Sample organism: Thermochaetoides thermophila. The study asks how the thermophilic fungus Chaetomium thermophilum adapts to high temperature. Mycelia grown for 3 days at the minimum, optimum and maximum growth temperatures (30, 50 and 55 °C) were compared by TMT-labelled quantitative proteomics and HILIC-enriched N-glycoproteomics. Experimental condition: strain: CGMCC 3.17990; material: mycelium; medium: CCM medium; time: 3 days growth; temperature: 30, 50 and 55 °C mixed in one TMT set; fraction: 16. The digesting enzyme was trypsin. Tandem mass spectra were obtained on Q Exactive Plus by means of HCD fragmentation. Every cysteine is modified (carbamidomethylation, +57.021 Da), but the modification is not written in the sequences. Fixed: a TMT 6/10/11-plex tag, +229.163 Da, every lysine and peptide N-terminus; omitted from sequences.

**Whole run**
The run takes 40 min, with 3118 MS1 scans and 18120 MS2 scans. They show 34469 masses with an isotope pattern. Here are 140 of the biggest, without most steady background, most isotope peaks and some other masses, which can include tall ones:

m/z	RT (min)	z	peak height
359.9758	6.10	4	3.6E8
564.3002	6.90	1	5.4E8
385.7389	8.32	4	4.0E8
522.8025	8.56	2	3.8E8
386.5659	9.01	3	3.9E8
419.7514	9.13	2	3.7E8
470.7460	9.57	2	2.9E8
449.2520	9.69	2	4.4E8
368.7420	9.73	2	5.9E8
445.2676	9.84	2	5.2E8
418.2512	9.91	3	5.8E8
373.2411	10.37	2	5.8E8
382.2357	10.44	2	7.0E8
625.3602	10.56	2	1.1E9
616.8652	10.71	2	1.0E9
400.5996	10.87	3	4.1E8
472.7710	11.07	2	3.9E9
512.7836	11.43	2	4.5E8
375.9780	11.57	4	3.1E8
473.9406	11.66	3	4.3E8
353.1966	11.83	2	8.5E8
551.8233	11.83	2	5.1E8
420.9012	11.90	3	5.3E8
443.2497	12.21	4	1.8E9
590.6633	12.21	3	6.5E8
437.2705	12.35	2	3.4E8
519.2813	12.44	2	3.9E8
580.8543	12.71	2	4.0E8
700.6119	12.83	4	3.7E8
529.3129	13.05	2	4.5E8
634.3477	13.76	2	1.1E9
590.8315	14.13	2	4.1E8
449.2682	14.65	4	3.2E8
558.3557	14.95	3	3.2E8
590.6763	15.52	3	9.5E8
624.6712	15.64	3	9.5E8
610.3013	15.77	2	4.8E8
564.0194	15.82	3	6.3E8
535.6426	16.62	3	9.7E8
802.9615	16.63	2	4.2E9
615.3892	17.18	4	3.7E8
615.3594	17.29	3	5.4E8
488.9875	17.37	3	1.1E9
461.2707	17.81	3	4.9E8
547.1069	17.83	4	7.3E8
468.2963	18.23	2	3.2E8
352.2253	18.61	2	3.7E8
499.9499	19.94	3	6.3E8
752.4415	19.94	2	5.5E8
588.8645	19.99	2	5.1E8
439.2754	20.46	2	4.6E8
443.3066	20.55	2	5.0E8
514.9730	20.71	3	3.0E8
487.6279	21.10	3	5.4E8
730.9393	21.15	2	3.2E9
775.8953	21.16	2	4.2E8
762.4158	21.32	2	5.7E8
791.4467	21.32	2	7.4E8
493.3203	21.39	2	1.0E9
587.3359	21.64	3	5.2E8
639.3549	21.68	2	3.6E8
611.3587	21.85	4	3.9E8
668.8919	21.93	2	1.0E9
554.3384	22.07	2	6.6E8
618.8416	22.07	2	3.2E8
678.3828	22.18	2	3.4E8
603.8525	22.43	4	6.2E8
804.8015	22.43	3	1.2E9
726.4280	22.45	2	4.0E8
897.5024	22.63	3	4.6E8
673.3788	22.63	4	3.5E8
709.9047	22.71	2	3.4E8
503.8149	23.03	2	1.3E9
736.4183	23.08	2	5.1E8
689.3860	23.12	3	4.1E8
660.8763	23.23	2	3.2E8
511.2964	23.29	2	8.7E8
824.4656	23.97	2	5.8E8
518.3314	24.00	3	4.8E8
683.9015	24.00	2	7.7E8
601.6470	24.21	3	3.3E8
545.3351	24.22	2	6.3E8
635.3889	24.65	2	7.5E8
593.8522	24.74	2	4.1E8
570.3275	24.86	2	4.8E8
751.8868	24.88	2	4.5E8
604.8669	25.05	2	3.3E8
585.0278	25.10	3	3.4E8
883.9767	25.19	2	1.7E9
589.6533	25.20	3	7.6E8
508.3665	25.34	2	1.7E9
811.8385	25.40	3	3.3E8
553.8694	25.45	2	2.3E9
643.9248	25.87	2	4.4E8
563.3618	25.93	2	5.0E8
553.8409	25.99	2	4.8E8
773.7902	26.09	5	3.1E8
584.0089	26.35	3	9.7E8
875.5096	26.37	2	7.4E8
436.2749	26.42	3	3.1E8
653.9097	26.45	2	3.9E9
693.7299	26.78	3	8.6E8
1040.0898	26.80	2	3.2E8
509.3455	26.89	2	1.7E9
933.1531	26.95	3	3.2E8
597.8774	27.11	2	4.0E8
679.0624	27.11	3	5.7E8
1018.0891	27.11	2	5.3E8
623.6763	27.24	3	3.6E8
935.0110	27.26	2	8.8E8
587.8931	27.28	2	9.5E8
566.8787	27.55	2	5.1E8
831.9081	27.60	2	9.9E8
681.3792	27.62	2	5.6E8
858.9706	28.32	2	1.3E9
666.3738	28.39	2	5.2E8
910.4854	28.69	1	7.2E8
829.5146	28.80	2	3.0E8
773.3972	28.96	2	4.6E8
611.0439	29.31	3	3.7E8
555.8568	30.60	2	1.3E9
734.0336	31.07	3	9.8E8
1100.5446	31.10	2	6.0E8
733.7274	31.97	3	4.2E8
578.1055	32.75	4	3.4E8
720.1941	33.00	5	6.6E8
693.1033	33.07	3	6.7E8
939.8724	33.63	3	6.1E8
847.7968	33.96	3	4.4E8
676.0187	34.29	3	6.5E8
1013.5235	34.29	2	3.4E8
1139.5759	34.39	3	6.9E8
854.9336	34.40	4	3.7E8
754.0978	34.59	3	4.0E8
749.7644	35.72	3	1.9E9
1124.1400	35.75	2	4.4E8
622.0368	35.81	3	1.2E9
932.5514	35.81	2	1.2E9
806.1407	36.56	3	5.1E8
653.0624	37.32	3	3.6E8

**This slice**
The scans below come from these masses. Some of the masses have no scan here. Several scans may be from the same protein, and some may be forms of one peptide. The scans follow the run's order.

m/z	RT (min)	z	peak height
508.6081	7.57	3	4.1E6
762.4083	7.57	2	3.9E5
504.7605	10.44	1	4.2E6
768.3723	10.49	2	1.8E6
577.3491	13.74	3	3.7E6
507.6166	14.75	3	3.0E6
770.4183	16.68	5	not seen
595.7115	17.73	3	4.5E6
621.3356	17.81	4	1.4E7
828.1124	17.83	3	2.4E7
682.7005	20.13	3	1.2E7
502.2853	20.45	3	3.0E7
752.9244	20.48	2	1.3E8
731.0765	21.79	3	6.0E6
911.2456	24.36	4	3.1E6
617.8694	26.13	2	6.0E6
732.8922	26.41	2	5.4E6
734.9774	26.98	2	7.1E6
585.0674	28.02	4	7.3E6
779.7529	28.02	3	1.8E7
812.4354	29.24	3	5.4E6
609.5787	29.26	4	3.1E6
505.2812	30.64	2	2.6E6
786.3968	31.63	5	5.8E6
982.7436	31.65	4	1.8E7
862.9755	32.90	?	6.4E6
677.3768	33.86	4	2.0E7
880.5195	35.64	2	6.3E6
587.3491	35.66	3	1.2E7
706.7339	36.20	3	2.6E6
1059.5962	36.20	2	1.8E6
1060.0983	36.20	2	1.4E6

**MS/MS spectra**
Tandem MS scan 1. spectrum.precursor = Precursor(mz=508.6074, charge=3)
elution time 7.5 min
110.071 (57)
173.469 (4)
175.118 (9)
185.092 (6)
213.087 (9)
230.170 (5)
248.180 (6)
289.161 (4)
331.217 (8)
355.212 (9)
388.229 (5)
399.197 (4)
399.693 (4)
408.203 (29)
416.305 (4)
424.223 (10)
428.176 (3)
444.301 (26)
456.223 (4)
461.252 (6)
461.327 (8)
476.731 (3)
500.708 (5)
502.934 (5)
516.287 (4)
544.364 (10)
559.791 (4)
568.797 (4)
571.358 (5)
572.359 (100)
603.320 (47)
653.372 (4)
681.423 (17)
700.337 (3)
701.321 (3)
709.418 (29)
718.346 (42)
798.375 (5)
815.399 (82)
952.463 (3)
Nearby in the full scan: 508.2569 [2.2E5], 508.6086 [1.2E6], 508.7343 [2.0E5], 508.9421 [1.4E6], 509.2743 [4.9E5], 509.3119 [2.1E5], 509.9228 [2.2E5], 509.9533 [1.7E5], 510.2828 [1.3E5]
Best hit: TIQHPDSQVNR
Reliability: 99%
Matched peaks:
ion	m/z
immonium H	110.07
y1	175.12
int(PD-CO)	185.09
int(PD)	213.09
tag ion	230.17
y2	289.16
b1	331.22
b4++	355.21
y3	388.23
y7-H2O++	399.20
y7-NH3++	399.69
y7++	408.20
a2	416.31
int(PDSQ)	428.18
b2	444.30
b6++	461.25
y8++	476.73
precursor-NH3+++	502.93
y4	516.29
a3	544.36
b8-H2O++	559.79
b8++	568.80
b3	572.36
y5	603.32
a4	681.42
y6-H2O	700.34
y6-NH3	701.32
b4	709.42
y6	718.35
y7-NH3	798.38
y7	815.40
y8	952.46

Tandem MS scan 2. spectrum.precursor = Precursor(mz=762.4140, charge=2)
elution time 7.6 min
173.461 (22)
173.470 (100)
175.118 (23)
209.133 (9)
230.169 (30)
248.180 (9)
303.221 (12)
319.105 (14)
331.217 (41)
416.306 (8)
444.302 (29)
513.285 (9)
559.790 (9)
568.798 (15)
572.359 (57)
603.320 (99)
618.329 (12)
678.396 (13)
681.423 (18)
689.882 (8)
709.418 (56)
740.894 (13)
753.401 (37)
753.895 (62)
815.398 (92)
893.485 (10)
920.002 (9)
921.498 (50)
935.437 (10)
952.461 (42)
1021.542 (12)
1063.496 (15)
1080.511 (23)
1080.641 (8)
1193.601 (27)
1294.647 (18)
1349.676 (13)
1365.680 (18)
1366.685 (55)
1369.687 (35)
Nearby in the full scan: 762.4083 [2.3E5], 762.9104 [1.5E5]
Same neutral mass as scan 1, in a different charge state and at about the same time. Recurring here: that scan's b2, b3, b4, b8++, y1, y5, y7 and y8.
Best hit: TIQHPDSQVNR
Reliability: 90%
Matched peaks:
ion	m/z
y1	175.12
tag ion	230.17
a1	303.22
b1	331.22
a2	416.31
b2	444.30
b8-H2O++	559.79
b8++	568.80
b3	572.36
y5	603.32
b9++	618.33
a4	681.42
b4	709.42
precursor-H2O++	753.40
precursor-NH3++	753.90
y7	815.40
b6	921.50
y8-NH3	935.44
y8	952.46
y9-NH3	1063.50
y9	1080.51
y10	1193.60

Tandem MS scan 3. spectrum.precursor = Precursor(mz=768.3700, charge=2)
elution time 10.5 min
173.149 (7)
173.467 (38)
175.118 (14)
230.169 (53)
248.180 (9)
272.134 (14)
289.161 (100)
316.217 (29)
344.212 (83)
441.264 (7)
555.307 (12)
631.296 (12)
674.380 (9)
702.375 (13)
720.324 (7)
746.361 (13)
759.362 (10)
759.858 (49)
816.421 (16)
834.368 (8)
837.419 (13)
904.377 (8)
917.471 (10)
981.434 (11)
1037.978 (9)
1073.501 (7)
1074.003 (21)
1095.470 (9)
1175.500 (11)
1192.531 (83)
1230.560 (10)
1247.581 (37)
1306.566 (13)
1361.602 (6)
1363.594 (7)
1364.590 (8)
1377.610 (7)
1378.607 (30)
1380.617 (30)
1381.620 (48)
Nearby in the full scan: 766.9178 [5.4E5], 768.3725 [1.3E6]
Best hit: NPNFNTTNDNR
Reliability: 99%
Matched peaks:
ion	m/z
y1	175.12
tag ion	230.17
y2-NH3	272.13
y2	289.16
a1	316.22
b1	344.21
b2	441.26
b3	555.31
a4	674.38
b4	702.38
y6	720.32
precursor-H2O++	759.36
precursor-NH3++	759.86
b5	816.42
y7	834.37
b6	917.47
y8	981.43
y9	1095.47
y10-NH3	1175.50
y10	1192.53
b9-NH3	1230.56
b9	1247.58

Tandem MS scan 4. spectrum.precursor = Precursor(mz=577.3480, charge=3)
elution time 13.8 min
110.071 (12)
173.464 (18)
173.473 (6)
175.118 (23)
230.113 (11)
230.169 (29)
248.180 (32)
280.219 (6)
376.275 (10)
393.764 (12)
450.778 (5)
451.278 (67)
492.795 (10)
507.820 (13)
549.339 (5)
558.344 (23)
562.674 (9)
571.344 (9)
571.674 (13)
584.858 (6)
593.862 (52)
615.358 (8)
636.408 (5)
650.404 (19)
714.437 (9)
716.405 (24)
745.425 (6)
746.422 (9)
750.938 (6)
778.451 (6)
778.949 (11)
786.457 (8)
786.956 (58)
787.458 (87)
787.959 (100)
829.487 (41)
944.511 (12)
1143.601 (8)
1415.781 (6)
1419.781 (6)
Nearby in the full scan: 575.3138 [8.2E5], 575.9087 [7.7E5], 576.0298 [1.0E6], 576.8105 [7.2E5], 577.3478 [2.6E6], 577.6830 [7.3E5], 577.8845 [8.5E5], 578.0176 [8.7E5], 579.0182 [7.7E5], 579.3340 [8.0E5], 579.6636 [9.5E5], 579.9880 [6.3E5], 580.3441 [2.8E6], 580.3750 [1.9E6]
Best hit: KAQDLTAIQQR
Reliability: 99%
Matched peaks:
ion	m/z
y1	175.12
tag ion	230.17
b3++	393.76
b4++	451.28
b5++	507.82
b6-H2O++	549.34
b6++	558.34
precursor-H2O+++	571.34
precursor-NH3+++	571.67
b7-H2O++	584.86
b7++	593.86
y5	615.36
b8++	650.40
b9++	714.44
y6	716.41
y7	829.49
y8	944.51
y10	1143.60

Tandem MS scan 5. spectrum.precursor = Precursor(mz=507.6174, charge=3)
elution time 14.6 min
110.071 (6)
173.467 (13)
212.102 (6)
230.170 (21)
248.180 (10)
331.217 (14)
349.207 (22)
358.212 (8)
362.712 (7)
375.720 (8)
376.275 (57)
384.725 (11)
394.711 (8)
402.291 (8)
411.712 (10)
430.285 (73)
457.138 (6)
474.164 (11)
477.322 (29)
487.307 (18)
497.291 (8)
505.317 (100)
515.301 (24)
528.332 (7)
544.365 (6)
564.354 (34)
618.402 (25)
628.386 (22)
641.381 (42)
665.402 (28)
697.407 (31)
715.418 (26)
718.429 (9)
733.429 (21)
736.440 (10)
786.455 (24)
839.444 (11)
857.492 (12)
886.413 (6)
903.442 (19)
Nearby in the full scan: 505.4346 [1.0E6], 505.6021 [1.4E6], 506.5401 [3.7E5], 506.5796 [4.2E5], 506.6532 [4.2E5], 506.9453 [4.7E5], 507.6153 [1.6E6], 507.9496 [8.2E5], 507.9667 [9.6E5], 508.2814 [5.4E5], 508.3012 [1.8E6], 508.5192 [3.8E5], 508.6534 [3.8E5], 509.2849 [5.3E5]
Best hit: TVPNM[Oxidation]DIEK
Reliability: 99%
Matched peaks:
ion	m/z
int(PN)	212.10
tag ion	230.17
b1	331.22
y4-H2O++	358.21
y1	376.28
a2	402.29
b2	430.29
int(PNM[Oxidation]D)	474.16
y2-H2O	487.31
y2	505.32
y3	618.40
b4	641.38
y4-H2O	715.42
y4	733.43
b6-CH4SO	839.44
b6-NH3	886.41
b6	903.44

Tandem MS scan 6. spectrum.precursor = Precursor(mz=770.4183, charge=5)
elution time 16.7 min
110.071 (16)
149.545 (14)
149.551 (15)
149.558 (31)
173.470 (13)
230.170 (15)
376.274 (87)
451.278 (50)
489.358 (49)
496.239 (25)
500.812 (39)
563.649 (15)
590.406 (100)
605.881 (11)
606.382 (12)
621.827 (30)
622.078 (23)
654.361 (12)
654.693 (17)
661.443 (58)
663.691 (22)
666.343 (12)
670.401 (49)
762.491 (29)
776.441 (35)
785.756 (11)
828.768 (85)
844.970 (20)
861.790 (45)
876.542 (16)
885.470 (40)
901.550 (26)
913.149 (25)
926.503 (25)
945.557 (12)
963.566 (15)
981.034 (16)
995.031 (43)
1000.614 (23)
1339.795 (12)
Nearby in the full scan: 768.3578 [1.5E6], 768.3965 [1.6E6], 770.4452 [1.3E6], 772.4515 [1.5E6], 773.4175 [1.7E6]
Best hit: KAQDVPIEPDHYHPPTAEVATQSNTATIK with an M+2 precursor
Reliability: 98%
Matched peaks:
ion	m/z
immonium H	110.07
tag ion	230.17
y1	376.27
b4++	451.28
y2	489.36
int(PPTAE)	496.24
b5++	500.81
b11+++	563.65
y3	590.41
b7++	605.88
b7++ isotope	606.38
y4	661.44
b13+++	663.69
b8++	670.40
y5	762.49
b10++	776.44
b17+++	785.76
b18+++	828.77
b11++	844.97
b19+++	861.79
y6	876.54
b20+++	885.47
b4	901.55
b12++	926.50
y7-H2O	945.56
y7	963.57
b13++	995.03
b5	1000.61
b8	1339.80

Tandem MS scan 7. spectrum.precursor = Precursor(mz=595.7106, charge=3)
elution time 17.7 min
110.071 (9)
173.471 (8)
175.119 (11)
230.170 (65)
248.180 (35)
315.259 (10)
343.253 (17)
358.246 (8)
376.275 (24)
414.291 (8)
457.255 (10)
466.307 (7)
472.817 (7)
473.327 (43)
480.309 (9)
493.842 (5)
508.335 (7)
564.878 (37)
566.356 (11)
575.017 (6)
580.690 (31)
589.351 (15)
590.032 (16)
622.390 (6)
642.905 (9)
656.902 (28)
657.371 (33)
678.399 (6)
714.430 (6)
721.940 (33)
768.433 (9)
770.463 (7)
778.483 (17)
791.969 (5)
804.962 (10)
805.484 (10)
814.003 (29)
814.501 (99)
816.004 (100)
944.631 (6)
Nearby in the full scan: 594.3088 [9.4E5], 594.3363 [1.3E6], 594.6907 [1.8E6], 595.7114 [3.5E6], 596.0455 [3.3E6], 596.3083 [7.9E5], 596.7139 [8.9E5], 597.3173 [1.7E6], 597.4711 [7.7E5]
Best hit: IAQDLANKPK
Reliability: 99%
Matched peaks:
ion	m/z
tag ion	230.17
a1	315.26
b1	343.25
y1	376.28
b2	414.29
y4++	472.82
y2	473.33
y5++	508.34
y6++	564.88
precursor-NH3+++	590.03
y7++	622.39
b8++	656.90
b4	657.37
y9++	721.94
b5	770.46
y4	944.63

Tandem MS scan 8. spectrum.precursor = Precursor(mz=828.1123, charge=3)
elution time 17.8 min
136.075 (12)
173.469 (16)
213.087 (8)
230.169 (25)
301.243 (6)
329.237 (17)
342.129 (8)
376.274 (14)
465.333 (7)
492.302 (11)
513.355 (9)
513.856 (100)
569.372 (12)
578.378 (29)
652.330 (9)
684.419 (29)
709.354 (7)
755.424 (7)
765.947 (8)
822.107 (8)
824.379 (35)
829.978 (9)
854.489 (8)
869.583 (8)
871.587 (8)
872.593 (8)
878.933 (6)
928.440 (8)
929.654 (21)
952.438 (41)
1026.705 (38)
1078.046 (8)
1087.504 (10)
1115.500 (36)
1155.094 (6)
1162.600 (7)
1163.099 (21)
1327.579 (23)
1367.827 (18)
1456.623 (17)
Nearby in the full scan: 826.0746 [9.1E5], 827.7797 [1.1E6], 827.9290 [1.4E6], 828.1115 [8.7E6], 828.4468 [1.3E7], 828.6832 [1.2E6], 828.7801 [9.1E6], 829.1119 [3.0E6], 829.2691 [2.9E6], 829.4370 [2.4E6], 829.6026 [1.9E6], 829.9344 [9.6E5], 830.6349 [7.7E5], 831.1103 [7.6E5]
Best hit: VYCGDQYPDEPPKVK
Reliability: 99%
Matched peaks:
ion	m/z
immonium Y	136.08
int(PD)	213.09
tag ion	230.17
a1	301.24
b1	329.24
int(PDE)	342.13
y1	376.27
y4++	465.33
b2	492.30
y5++	513.86
y6-H2O++	569.37
y6++	578.38
b3	652.33
y8++	684.42
b4	709.35
y9++	765.95
precursor-H2O+++	822.11
b5	824.38
y10++	829.98
y4	929.65
b6	952.44
y5	1026.71
a7	1087.50
b7	1115.50
b9	1327.58
y8	1367.83
b10	1456.62

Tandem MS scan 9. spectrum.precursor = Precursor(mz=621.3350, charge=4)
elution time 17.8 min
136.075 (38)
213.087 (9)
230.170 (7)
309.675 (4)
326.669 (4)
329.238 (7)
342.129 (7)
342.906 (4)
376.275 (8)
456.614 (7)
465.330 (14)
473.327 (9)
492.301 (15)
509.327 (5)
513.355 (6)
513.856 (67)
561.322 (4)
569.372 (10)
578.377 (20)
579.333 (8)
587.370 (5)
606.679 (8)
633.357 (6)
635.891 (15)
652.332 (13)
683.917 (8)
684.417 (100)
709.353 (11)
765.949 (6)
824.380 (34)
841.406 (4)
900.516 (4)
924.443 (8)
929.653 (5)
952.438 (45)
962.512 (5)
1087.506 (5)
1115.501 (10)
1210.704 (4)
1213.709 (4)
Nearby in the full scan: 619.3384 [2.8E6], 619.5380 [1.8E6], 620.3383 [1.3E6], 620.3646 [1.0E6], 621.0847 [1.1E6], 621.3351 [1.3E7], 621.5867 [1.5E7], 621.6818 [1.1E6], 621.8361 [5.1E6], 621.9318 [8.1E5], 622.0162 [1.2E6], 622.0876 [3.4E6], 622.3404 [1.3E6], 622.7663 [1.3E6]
The same neutral mass as scan 8, in a different charge state and at about the same time. Recurring here: scan 8's b7, y1, y4, y4++, y5++, y6++, y8++ and y9++.
Best hit: VYCGDQYPDEPPKVK
Reliability: 99%
Matched peaks:
ion	m/z
immonium Y	136.08
int(PD)	213.09
tag ion	230.17
b1	329.24
int(PDE)	342.13
y5+++	342.91
y1	376.28
y8+++	456.61
y4++	465.33
b2	492.30
y5++	513.86
y6-H2O++	569.37
y6++	578.38
y7++	635.89
b3	652.33
y8++	684.42
b4	709.35
y9++	765.95
b5	824.38
a6	924.44
y4	929.65
b6	952.44
a7	1087.51
b7	1115.50
Looks chimeric with: YSVPSQAPAVCPK (3+, m/z 621.34): y2 473.33, b3 579.33, y3 633.36, y6 900.52, b7 962.51

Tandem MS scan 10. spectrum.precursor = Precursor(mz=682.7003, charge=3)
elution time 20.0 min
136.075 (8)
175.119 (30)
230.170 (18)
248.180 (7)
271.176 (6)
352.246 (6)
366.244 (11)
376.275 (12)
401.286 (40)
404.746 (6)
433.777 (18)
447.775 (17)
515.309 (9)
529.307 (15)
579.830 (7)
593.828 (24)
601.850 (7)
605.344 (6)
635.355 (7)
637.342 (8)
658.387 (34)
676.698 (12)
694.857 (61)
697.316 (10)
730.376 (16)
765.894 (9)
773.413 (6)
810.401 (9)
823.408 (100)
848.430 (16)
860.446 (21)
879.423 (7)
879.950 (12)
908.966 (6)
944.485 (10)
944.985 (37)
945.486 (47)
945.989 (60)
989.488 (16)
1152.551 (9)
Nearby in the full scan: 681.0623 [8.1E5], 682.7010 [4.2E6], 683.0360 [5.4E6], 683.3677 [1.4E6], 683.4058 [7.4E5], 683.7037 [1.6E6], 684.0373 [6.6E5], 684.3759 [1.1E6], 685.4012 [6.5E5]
Best hit: KGSYYESDAADLIR
Reliability: 99%
Matched peaks:
ion	m/z
immonium Y	136.08
y1	175.12
tag ion	230.17
y2-NH3	271.18
b3++	366.24
y3	401.29
b4++	447.78
b5++	529.31
b6++	593.83
b7++	637.34
y6	658.39
precursor-H2O+++	676.70
b8++	694.86
b9++	730.38
b10++	765.89
y7	773.41
b11++	823.41
y8	860.45
b12++	879.95
y9	989.49
y10	1152.55

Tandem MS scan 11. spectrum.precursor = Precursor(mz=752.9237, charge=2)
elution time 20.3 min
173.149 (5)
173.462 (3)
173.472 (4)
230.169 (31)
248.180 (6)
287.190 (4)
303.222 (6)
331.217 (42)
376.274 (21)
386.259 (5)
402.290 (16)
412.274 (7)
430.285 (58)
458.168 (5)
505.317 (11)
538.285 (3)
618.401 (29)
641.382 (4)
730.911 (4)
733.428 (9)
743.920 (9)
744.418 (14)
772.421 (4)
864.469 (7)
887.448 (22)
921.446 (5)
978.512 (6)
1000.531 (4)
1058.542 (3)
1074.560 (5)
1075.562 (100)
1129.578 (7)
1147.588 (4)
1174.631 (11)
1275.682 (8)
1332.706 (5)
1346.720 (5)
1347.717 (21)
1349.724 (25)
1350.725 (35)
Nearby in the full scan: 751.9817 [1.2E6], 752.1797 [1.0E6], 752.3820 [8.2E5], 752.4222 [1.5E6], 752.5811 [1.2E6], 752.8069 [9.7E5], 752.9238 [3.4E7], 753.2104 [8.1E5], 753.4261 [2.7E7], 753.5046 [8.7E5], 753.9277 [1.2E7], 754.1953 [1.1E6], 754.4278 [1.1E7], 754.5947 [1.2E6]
Against scan 5, this peptide measures about 16.00 Da lighter. Recurring here: scan 5's b1, b2, b4, y1, y2, y3 and y4. Shifted by that mass: that scan's b6 to 887.45.
Best hit: TVPNMDIEK
Reliability: 99%
Matched peaks:
ion	m/z
tag ion	230.17
a1	303.22
b1	331.22
y1	376.27
a2	402.29
b2-H2O	412.27
b2	430.29
int(PNMD)	458.17
y2	505.32
y7++	538.29
y3	618.40
b4	641.38
y4	733.43
precursor-H2O++	743.92
precursor-NH3++	744.42
b5	772.42
y5	864.47
b6	887.45
y6	978.51
b7	1000.53
y7-NH3	1058.54
y7	1075.56
b8	1129.58
y8	1174.63

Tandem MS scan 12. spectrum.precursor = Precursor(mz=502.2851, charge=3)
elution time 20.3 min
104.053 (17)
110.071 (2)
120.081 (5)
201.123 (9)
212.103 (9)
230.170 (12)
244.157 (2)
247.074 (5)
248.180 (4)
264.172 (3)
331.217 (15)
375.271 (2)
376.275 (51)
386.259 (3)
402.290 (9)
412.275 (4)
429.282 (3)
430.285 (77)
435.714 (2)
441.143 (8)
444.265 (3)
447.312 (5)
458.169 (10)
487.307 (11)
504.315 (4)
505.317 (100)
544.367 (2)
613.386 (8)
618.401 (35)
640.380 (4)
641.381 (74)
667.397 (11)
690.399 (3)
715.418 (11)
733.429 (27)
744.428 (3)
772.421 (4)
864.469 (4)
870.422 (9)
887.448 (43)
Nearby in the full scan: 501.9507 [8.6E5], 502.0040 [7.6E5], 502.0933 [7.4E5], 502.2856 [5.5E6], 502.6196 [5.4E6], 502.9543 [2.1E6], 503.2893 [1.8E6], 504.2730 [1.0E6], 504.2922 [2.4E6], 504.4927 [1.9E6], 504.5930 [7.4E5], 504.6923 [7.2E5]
Same neutral mass as scan 11, in a different charge state and at about the same time. Shared peaks include scan 11's b4, b5, b6, y1, y2, y3, y4 and y5.
Best hit: TVPNMDIEK
Reliability: 99%
Matched peaks:
ion	m/z
immonium M	104.05
int(PN)	212.10
tag ion	230.17
y2-H2O++	244.16
int(MD)	247.07
b1	331.22
y1	376.28
a2	402.29
b2-H2O	412.28
b2	430.29
int(PNMD)	458.17
y2-H2O	487.31
y2	505.32
a4	613.39
y3	618.40
b4	641.38
y4-H2O	715.42
y4	733.43
a5	744.43
b5	772.42
y5	864.47
b6-NH3	870.42
b6	887.45

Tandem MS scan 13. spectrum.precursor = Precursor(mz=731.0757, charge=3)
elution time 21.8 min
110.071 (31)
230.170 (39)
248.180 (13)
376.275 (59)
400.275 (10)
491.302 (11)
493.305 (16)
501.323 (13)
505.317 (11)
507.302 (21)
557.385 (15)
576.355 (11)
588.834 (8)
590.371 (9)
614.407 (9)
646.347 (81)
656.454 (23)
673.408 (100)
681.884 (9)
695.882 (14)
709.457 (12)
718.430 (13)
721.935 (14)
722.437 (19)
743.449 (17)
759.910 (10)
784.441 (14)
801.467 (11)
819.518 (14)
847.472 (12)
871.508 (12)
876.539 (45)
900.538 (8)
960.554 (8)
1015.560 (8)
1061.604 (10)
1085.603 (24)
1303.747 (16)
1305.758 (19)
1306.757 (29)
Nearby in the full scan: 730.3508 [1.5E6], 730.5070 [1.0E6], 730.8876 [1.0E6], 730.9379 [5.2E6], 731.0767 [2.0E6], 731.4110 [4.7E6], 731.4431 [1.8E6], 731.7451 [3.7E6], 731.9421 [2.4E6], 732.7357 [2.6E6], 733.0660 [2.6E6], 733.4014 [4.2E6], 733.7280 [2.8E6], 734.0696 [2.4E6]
Best hit: TILVYGHYDVQPAEK
Reliability: 99%
Matched peaks:
ion	m/z
immonium H	110.07
tag ion	230.17
y1	376.28
y2	505.32
b7++	507.30
b3	557.39
y3	576.36
b8++	588.83
b9++	646.35
b4	656.45
y4	673.41
b10++	695.88
b11++	759.91
y5-NH3	784.44
y5	801.47
b5	819.52
b6	876.54
y6	900.54
y7	1015.56
Looks chimeric with: GLTLEQVDK (2+, m/z 730.94): b2 400.28, y2 491.30, b3 501.32, y3 590.37, b4 614.41, y4 718.43, b5 743.45, y5 847.47, b6 871.51, y6 960.55, y7 1061.60, b8 1085.60

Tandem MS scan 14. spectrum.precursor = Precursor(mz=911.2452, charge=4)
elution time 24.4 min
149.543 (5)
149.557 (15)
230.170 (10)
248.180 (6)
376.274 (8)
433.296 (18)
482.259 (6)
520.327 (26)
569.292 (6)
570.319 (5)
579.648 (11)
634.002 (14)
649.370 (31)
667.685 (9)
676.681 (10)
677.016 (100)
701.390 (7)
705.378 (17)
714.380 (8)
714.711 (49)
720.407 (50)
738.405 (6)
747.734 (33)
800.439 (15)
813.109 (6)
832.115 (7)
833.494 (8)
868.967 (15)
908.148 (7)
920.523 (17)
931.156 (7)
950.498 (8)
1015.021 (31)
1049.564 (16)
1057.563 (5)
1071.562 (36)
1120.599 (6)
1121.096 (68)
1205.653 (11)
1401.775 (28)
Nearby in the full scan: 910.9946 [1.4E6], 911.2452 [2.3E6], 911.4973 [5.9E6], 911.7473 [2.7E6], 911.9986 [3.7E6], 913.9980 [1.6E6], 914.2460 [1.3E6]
Best hit: EAGLDKPSGGQTHYEIVPVGVESLAESGK
Reliability: 99%
Matched peaks:
ion	m/z
tag ion	230.17
y1	376.27
y2	433.30
int(PVGVE)	482.26
y3	520.33
int(PVGVES)	569.29
b13+++	579.65
b14+++	634.00
y4	649.37
b15+++	677.02
y12++	701.39
b16+++	714.71
y5	720.41
b17+++	747.73
b12++	800.44
b19+++	813.11
b20+++	832.12
y6	833.49
b13++	868.97
b22+++	908.15
y7	920.52
b14++	950.50
b15++	1015.02
y8	1049.56
b16++	1071.56
b17++	1121.10
y10	1205.65
y12	1401.78

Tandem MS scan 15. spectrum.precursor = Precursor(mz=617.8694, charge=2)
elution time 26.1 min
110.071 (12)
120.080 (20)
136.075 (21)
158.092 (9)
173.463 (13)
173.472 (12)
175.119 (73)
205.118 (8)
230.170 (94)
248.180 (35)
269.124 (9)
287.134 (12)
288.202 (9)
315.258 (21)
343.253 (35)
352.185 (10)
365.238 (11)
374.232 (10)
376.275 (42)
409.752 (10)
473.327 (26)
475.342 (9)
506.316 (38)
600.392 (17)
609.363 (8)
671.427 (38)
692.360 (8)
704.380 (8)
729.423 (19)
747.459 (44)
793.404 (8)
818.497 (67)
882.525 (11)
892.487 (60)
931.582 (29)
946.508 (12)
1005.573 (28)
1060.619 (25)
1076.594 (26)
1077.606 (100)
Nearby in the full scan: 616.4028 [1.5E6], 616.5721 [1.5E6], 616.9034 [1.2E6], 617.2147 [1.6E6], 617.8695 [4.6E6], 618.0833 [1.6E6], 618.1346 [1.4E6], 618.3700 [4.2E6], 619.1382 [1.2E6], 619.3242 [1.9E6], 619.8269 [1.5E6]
Best hit: LYIQALER
Reliability: 99%
Matched peaks:
ion	m/z
immonium Y	136.08
y1-NH3	158.09
y1	175.12
tag ion	230.17
y2-NH3	287.13
a1	315.26
b1	343.25
b2	506.32
y6	729.42
b4	747.46
b5	818.50
y7	892.49
b6	931.58
b7	1060.62

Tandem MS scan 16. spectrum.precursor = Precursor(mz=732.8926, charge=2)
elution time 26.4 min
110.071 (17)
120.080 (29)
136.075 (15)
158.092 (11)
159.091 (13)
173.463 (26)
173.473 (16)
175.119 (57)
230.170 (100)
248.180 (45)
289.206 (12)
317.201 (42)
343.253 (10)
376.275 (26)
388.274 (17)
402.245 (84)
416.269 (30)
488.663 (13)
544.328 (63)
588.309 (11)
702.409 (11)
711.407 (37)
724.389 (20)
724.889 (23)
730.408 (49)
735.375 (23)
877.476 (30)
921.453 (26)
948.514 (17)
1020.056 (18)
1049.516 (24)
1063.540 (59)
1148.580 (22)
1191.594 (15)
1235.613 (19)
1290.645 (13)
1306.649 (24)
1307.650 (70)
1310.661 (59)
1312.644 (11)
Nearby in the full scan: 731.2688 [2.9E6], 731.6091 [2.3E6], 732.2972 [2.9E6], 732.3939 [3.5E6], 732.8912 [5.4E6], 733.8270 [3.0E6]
Best hit: SVQWFADQVR
Reliability: 99%
Matched peaks:
ion	m/z
immonium F	120.08
y1-NH3	158.09
immonium W	159.09
y1	175.12
tag ion	230.17
a1	289.21
b1	317.20
a2	388.27
y3	402.25
b2	416.27
b3	544.33
y5	588.31
a4	702.41
b4	730.41
y6	735.38
b5	877.48
y7	921.45
b6	948.51
y8	1049.52
b7	1063.54
y9	1148.58
b8	1191.59

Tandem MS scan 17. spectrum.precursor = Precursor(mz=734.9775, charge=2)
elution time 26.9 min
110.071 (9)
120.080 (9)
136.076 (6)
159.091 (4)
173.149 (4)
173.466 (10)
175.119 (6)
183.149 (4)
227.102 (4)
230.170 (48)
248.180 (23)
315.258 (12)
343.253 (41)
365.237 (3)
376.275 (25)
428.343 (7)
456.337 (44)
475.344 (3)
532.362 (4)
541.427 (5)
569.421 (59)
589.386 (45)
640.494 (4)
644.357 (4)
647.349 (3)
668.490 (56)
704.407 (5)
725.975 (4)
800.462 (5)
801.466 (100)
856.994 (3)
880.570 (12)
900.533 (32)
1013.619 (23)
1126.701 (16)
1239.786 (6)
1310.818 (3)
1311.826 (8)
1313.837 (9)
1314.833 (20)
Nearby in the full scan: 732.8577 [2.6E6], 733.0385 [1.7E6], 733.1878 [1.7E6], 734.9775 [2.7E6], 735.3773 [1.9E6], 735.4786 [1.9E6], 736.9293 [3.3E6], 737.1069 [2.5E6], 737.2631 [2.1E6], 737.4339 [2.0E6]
Best hit: LIIVPDGGVK
Reliability: 99%
Matched peaks:
ion	m/z
tag ion	230.17
a1	315.26
b1	343.25
y1	376.28
a2	428.34
b2	456.34
y2	475.34
y3	532.36
a3	541.43
b3	569.42
y4	589.39
a4	640.49
b4	668.49
y5	704.41
precursor-H2O++	725.98
y6	801.47
b6	880.57
y7	900.53
y8	1013.62
y9	1126.70

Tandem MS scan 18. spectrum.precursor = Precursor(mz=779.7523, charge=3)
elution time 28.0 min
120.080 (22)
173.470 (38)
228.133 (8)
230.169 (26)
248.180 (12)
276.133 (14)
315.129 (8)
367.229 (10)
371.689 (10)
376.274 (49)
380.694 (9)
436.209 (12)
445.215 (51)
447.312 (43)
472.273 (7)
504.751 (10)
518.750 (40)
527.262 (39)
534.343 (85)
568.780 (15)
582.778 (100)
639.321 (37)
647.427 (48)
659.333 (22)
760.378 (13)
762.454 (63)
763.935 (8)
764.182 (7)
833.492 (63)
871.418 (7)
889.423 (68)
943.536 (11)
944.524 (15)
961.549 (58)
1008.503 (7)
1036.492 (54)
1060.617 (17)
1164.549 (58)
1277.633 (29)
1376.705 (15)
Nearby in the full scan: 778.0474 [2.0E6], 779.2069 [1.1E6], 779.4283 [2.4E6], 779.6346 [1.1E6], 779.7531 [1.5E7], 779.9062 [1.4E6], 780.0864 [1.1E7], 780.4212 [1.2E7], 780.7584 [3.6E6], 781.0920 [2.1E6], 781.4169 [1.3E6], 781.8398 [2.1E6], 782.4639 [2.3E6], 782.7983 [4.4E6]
Best hit: HYETEFQLVQADLSAK
Reliability: 99%
Matched peaks:
ion	m/z
immonium F	120.08
int(VQ)	228.13
tag ion	230.17
int(FQ)	276.13
int(QAD)	315.13
b1	367.23
b4-H2O++	371.69
y1	376.27
b4++	380.69
b5-H2O++	436.21
b5++	445.22
y2	447.31
y7-H2O++	472.27
b6++	518.75
y3	534.34
b7++	582.78
b8++	639.32
y4	647.43
b3	659.33
b4	760.38
y5	762.45
y6	833.49
b5-H2O	871.42
b5	889.42
y7-H2O	943.54
y7-NH3	944.52
y7	961.55
a6	1008.50
b6	1036.49
y8	1060.62
b7	1164.55
b8	1277.63
b9	1376.71

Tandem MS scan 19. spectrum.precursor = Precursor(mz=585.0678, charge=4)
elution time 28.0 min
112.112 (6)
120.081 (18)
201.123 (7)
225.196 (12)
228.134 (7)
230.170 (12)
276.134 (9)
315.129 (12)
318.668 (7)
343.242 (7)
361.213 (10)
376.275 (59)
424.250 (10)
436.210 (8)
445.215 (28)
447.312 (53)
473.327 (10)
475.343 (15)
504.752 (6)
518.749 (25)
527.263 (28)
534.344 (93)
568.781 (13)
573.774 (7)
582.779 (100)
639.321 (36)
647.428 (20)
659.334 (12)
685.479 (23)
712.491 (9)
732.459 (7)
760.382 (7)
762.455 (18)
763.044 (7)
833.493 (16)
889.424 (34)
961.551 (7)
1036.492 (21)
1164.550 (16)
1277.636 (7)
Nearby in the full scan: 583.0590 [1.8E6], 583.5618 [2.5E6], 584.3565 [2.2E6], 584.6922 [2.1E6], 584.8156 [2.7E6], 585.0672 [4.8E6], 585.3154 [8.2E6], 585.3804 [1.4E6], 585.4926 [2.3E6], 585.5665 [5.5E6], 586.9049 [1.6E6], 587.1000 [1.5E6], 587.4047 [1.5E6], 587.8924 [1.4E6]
The same neutral mass as scan 18, at another charge and at about the same time. Shared peaks include scan 18's b8++, y1, y2, y3, y4, y5, y6 and y7.
Best hit: HYETEFQLVQADLSAK
Reliability: 99%
Matched peaks:
ion	m/z
immonium F	120.08
int(LS)	201.12
int(VQ)	228.13
tag ion	230.17
int(FQ)	276.13
int(QAD)	315.13
y1	376.28
b5-H2O++	436.21
b5++	445.22
y2	447.31
b6++	518.75
y3	534.34
b7-H2O++	573.77
b7++	582.78
b8++	639.32
y4	647.43
b3	659.33
b4	760.38
y5	762.46
y6	833.49
b5	889.42
y7	961.55
b6	1036.49
b7	1164.55
b8	1277.64

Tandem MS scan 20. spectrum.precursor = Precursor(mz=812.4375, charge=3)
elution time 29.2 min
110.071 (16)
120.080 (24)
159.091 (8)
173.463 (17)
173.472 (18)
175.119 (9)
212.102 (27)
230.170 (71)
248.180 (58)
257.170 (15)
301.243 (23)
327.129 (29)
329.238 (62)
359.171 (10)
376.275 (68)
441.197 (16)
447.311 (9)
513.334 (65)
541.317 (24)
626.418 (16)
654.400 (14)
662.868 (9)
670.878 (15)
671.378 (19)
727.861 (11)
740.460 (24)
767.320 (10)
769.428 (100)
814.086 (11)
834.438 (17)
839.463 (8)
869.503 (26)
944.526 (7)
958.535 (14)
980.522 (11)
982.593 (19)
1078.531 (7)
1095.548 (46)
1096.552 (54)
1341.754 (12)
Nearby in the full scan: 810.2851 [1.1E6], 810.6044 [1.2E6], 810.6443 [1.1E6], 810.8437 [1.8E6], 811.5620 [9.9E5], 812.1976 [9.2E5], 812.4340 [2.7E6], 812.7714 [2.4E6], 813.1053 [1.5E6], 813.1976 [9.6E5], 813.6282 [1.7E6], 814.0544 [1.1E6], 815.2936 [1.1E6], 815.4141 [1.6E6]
Best hit: VPDLDPNDPNFLENLHK
Reliability: 99%
Matched peaks:
ion	m/z
immonium H	110.07
immonium F	120.08
int(PN)	212.10
tag ion	230.17
y2++	257.17
a1	301.24
int(DPN)	327.13
b1	329.24
int(PNF)	359.17
y1	376.28
int(PDLD)	441.20
y2	513.33
b3	541.32
y3	626.42
b4	654.40
y9++	670.88
y9++ isotope	671.38
y4	740.46
b5	769.43
y5	869.50
b7	980.52
y6	982.59
b8-NH3	1078.53
b8	1095.55
b8 isotope	1096.55

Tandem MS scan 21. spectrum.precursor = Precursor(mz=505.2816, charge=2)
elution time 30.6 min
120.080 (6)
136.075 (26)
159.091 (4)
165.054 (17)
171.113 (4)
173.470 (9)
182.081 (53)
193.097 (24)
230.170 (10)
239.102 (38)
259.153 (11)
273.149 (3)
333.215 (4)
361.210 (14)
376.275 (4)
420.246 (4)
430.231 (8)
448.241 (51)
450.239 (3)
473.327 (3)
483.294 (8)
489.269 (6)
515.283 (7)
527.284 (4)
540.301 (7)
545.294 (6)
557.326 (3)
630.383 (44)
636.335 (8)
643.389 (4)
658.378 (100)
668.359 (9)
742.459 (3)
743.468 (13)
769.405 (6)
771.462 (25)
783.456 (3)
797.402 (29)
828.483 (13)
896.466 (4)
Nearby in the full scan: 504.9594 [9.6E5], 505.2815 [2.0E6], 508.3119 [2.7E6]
Best hit: MSPILGY
Reliability: 99%
Matched peaks:
ion	m/z
immonium Y	136.08
int(LG)	171.11
y1	182.08
tag ion	230.17
y2	239.10
a1	333.22
b1	361.21
a2	420.25
b2-H2O	430.23
b2	448.24
b3-H2O	527.28
b3	545.29
a4	630.38
b4	658.38
a5	743.47
b5	771.46
b6	828.48

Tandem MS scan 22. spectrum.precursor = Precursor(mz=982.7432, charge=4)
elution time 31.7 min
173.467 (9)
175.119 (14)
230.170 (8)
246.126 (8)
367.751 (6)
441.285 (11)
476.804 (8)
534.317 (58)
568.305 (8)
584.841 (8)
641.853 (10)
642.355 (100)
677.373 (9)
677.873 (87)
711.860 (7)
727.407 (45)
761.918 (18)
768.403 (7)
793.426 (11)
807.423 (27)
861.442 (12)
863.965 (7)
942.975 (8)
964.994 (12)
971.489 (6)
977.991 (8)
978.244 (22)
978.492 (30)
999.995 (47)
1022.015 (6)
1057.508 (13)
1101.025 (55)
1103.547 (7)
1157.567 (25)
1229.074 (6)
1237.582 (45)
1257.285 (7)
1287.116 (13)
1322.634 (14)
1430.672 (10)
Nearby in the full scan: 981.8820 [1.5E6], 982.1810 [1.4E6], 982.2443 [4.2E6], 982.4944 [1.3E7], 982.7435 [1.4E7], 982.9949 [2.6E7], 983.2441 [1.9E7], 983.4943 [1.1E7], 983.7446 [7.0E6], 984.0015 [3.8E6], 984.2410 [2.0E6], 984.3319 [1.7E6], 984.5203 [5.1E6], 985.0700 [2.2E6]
Best hit: KFFADTDAVCISDNYWLGTERPCLTYGLR with an M+1 precursor
Reliability: 99%
Matched peaks:
ion	m/z
y1	175.12
tag ion	230.17
b2++	367.75
b3++	441.29
b4++	476.80
b5++	534.32
y9++	568.31
b6++	584.84
b7++	642.36
b8++	677.87
y12++	711.86
b9++	727.41
y13++	768.40
b10++	807.42
y14++	861.44
b11++	863.97
y15++	942.98
b13++	964.99
precursor-H2O++++	977.99
precursor-NH3++++	978.24
precursor-NH3++++ isotope	978.49
y16++	1000.00
b14++	1022.02
y17++	1057.51
y18++	1101.03
b15++	1103.55
y19++	1157.57
y20-NH3++	1229.07
y20++	1237.58
y21++	1287.12
y22++	1322.63
y24++	1430.67

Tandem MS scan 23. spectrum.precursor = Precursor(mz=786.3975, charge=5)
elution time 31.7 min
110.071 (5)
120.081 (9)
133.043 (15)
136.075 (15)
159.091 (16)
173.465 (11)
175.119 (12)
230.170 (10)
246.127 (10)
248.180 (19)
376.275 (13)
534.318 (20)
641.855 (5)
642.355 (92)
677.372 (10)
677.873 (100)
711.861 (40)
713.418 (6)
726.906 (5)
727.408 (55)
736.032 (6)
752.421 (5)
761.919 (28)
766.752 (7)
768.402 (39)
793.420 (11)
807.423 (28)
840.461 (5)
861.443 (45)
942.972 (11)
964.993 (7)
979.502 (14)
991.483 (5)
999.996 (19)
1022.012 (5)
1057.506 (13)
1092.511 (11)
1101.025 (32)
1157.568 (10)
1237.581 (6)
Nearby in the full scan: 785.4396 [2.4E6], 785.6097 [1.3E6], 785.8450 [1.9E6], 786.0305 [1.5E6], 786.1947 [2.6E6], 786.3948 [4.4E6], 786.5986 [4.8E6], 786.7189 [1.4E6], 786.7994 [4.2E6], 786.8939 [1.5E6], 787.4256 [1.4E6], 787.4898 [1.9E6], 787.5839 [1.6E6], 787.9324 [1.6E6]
Best hit: KFFADTDAVCISDNYWLGTERPCLTYGLR with an M+1 precursor
Reliability: 99%
Matched peaks:
ion	m/z
immonium F	120.08
immonium C(cam)	133.04
immonium Y	136.08
immonium W	159.09
y1	175.12
tag ion	230.17
b5++	534.32
b7++	642.36
b8++	677.87
y12++	711.86
b9++	727.41
y13++	768.40
b10++	807.42
y14++	861.44
y15++	942.97
b13++	964.99
y8	979.50
y16-NH3++	991.48
y16++	1000.00
b14++	1022.01
y17++	1057.51
y18-NH3++	1092.51
y18++	1101.03
y19++	1157.57
y20++	1237.58

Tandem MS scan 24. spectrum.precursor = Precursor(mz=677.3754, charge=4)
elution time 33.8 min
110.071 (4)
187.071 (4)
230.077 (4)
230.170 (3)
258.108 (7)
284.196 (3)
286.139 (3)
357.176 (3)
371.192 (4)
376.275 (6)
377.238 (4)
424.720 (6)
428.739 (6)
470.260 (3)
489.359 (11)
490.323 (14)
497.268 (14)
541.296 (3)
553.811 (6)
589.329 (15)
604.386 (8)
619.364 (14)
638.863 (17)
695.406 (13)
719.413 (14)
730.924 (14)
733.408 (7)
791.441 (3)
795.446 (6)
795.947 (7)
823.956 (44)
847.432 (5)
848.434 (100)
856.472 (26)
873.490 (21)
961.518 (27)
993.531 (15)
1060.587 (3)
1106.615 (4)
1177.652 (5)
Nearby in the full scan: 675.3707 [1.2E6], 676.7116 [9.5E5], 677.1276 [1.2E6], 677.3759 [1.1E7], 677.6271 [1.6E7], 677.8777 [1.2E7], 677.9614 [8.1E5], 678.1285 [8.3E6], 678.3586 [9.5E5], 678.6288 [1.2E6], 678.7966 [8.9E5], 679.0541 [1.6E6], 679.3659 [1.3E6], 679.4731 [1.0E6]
Best hit: FIENDIVGEALVALHHDDLK
Reliability: 99%
Matched peaks:
ion	m/z
immonium H	110.07
int(GE)	187.07
int(ND)	230.08
tag ion	230.17
int(GEA)	258.11
int(ALV)	284.20
int(VGE)	286.14
int(IEN)	357.18
int(GEAL)	371.19
y1	376.28
b1	377.24
y5++	428.74
y2	489.36
b2	490.32
y6++	497.27
y7++	553.81
y8++	589.33
y3	604.39
b3	619.36
y9++	638.86
y10++	695.41
y4	719.41
y11++	730.92
b4	733.41
y12++	795.45
y12++ isotope	795.95
y13++	823.96
b5	848.43
y5	856.47
y14++	873.49
b6	961.52
y6	993.53
b7	1060.59
y7	1106.62
y8	1177.65

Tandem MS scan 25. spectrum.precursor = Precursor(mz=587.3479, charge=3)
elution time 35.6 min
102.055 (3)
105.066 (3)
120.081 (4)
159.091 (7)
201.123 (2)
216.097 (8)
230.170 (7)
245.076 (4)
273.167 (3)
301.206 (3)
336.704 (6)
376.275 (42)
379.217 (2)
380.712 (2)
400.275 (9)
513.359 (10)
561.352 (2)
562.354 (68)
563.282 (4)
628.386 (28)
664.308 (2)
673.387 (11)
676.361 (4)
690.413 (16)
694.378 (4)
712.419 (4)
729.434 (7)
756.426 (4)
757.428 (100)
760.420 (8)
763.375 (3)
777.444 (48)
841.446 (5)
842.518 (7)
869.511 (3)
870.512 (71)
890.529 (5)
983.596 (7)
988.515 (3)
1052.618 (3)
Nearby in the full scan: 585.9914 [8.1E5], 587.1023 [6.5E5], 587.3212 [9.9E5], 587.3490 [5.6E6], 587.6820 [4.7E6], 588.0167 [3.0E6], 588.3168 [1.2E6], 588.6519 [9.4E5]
Best hit: AVIDELISQWK
Reliability: 99%
Matched peaks:
ion	m/z
immonium E	102.06
immonium W	159.09
int(IS)	201.12
int(SQ)	216.10
tag ion	230.17
int(DE)	245.08
y2-NH3++	273.17
b1	301.21
y1	376.28
y4-NH3++	380.71
b2	400.28
b3	513.36
y2	562.35
b4	628.39
y3-NH3	673.39
y3	690.41
a5	729.43
b5	757.43
y4-NH3	760.42
y4	777.44
a6	842.52
b6	870.51
y5	890.53
b7	983.60
b8-H2O	1052.62

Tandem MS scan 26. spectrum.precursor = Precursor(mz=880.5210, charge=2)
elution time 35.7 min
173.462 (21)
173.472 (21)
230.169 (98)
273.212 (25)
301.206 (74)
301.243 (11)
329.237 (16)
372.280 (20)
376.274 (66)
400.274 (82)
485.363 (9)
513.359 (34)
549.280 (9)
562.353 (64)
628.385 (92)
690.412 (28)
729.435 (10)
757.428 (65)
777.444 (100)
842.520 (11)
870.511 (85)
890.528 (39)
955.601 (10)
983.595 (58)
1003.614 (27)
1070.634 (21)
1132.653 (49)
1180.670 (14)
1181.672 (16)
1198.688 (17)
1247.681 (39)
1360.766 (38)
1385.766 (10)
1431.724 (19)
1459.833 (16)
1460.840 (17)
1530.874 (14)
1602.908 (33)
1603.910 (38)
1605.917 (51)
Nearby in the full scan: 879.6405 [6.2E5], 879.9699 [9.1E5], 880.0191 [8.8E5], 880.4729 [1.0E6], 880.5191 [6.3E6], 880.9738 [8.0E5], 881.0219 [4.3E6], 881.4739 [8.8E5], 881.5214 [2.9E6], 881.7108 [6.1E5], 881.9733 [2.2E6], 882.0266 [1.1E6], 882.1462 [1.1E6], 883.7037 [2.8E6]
The same neutral mass as scan 25, in a different charge state and at about the same time. Shared peaks include scan 25's b5, b6, b7, y1, y2, y3, y4 and y5.
Best hit: AVIDELISQWK
Reliability: 99%
Matched peaks:
ion	m/z
tag ion	230.17
a1	273.21
b1	301.21
a2	372.28
y1	376.27
b2	400.27
a3	485.36
b3	513.36
y2	562.35
b4	628.39
y3	690.41
a5	729.44
b5	757.43
y4	777.44
a6	842.52
b6	870.51
y5	890.53
a7	955.60
b7	983.60
y6	1003.61
b8	1070.63
y7	1132.65
b9-H2O	1180.67
b9-H2O isotope	1181.67
b9	1198.69
y8	1247.68
y9	1360.77
y10	1459.83
y10 isotope	1460.84

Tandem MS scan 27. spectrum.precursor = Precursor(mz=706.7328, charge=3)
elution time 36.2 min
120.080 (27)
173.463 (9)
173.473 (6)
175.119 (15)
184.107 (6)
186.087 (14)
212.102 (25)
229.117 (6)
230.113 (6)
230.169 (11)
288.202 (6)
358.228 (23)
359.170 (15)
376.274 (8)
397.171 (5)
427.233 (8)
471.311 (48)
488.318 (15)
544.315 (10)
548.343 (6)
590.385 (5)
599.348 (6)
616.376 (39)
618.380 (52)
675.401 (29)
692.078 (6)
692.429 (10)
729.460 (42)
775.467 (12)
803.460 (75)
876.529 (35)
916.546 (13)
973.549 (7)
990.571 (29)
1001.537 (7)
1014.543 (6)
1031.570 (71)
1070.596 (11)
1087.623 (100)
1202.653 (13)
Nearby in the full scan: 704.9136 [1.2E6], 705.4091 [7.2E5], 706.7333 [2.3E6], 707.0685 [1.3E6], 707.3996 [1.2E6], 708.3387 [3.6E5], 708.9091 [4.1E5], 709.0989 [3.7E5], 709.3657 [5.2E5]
Best hit: QLFGQLDPNFIQSLLR
Reliability: 99%
Matched peaks:
ion	m/z
immonium F	120.08
y1	175.12
int(PN-CO)	184.11
int(GQ)	186.09
int(PN)	212.10
int(LD)	229.12
tag ion	230.17
y2	288.20
b1	358.23
int(PNF)	359.17
b2	471.31
y4	488.32
y9++	544.32
a3	590.39
y5-NH3	599.35
y5	616.38
b3	618.38
b4	675.40
y6	729.46
a5	775.47
b5	803.46
y7	876.53
b6	916.55
y8-NH3	973.55
y8	990.57
b7-NH3	1014.54
b7	1031.57
y9-NH3	1070.60
y9	1087.62
y10	1202.65

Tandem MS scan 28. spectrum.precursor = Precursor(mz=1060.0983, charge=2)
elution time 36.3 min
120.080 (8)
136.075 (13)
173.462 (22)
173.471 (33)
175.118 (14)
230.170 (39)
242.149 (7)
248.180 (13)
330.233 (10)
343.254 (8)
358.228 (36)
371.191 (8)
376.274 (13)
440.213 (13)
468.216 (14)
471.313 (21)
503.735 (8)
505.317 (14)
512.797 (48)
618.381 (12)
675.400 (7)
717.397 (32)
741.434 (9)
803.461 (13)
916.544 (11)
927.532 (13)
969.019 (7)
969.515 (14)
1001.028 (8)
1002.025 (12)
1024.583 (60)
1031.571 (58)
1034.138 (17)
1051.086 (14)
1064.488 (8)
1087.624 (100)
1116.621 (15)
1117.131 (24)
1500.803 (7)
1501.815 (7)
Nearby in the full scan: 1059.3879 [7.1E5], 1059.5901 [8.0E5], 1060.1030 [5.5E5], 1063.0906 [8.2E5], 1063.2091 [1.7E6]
Best hit: QLFGQLDPNFIQSLLR with an M+1 precursor
Reliability: 99%
Matched peaks:
ion	m/z
immonium F	120.08
y1	175.12
tag ion	230.17
a1	330.23
b1	358.23
int(LDPN)	440.21
b2	471.31
b3	618.38
b4	675.40
b5	803.46
b6	916.54
b7	1031.57
precursor-NH3++	1051.09
y9	1087.62
y13	1500.80
y13 isotope	1501.82

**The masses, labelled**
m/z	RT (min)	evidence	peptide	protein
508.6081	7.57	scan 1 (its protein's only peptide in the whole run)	TIQHPDSQVNR	Target of rapamycin complex subunit LST8 (G0SE76) (rests on one peptide)
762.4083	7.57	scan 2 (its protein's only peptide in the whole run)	TIQHPDSQVNR	Target of rapamycin complex subunit LST8 (G0SE76) (rests on one peptide)
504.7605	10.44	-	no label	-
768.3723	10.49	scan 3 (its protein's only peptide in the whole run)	NPNFNTTNDNR	A-kinase anchor protein 7-like phosphoesterase domain-containing protein (G0S1I4) (rests on one peptide)
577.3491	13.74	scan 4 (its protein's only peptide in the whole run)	KAQDLTAIQQR	Calponin-homology (CH) domain-containing protein (G0RY14) (rests on one peptide)
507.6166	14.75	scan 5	TVPNM[Oxidation]DIEK	Glutamate carboxypeptidase-like protein (G0S9Y6)
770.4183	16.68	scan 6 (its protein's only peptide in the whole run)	KAQDVPIEPDHYHPPTAEVATQSNTATIK with an M+2 precursor	Uncharacterized protein (G0S6J9) (rests on one peptide)
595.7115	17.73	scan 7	IAQDLANKPK	Ubiquitin conjugating enzyme-like protein (G0SAC0)
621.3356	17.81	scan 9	VYCGDQYPDEPPKVK	Ubiquitin conjugating enzyme-like protein (G0SAC0)
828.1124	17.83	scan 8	VYCGDQYPDEPPKVK	Ubiquitin conjugating enzyme-like protein (G0SAC0)
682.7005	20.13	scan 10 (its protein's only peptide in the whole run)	KGSYYESDAADLIR	Calcium/calmodulin dependent protein kinase-like protein (G0S266) (rests on one peptide)
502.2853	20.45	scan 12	TVPNMDIEK	Glutamate carboxypeptidase-like protein (G0S9Y6)
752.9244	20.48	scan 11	TVPNMDIEK	Glutamate carboxypeptidase-like protein (G0S9Y6)
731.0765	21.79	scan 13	TILVYGHYDVQPAEK	Glutamate carboxypeptidase-like protein (G0S9Y6)
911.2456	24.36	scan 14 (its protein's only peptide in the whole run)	EAGLDKPSGGQTHYEIVPVGVESLAESGK	Uncharacterized protein (G0SEH2) (rests on one peptide)
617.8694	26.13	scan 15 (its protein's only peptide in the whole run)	LYIQALER	BHLH domain-containing protein (G0S719) (rests on one peptide)
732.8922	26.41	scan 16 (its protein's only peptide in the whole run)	SVQWFADQVR	SWR1-complex protein 3 domain-containing protein (G0S2Q0) (rests on one peptide)
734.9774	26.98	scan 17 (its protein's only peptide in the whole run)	LIIVPDGGVK	allantoicase (G0RZF5) (rests on one peptide)
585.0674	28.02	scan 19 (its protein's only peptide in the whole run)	HYETEFQLVQADLSAK	Putative vesicle transport V-snare protein (G0SF19) (rests on one peptide)
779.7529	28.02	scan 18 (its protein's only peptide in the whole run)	HYETEFQLVQADLSAK	Putative vesicle transport V-snare protein (G0SF19) (rests on one peptide)
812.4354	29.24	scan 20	VPDLDPNDPNFLENLHK	RNA polymerase II-associated protein RBA50 (G0S2H9)
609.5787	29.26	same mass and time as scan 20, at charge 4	VPDLDPNDPNFLENLHK	RNA polymerase II-associated protein RBA50 (G0S2H9)
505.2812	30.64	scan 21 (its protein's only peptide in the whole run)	MSPILGY	Glutathione S-transferase class-mu 26 kDa isozyme (P08515) (rests on one peptide)
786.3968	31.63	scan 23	KFFADTDAVCISDNYWLGTERPCLTYGLR with an M+1 precursor	Glutamate carboxypeptidase-like protein (G0S9Y6)
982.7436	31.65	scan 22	KFFADTDAVCISDNYWLGTERPCLTYGLR with an M+1 precursor	Glutamate carboxypeptidase-like protein (G0S9Y6)
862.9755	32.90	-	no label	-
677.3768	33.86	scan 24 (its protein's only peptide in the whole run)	FIENDIVGEALVALHHDDLK	Uncharacterized protein (G0S6J9) (rests on one peptide)
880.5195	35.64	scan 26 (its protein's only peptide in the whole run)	AVIDELISQWK	Palmitoyltransferase (G0S400) (rests on one peptide)
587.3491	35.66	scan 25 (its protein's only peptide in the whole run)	AVIDELISQWK	Palmitoyltransferase (G0S400) (rests on one peptide)
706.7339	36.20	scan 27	QLFGQLDPNFIQSLLR	RNA polymerase II-associated protein RBA50 (G0S2H9)
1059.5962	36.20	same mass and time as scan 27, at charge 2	QLFGQLDPNFIQSLLR	RNA polymerase II-associated protein RBA50 (G0S2H9)
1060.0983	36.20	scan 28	QLFGQLDPNFIQSLLR with an M+1 precursor	RNA polymerase II-associated protein RBA50 (G0S2H9)

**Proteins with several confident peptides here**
- Scans 5, 11, 12, 13, 22 and 23: 3 peptides of Glutamate carboxypeptidase-like protein (CTHT_0040340, G0S9Y6, Chaetomium thermophilum). These scans cover residues 176-190, 267-295 and 428-436 of its 560 residues.
- Scans 6 and 24: 2 peptides of Uncharacterized protein (CTHT_0026480, G0S6J9, Chaetomium thermophilum). These scans cover residues 88-107 and 129-157 of its 481 residues.
- Scans 7, 8 and 9: 2 peptides of Ubiquitin conjugating enzyme-like protein (CTHT_0041730, G0SAC0, Chaetomium thermophilum). These scans cover residues 62-76 and 107-116 of its 558 residues.
- Scans 20, 27 and 28: 2 peptides of RNA polymerase II-associated protein RBA50 (CTHT_0017290, G0S2H9, Chaetomium thermophilum). These scans cover residues 99-114 and 257-273 of its 457 residues.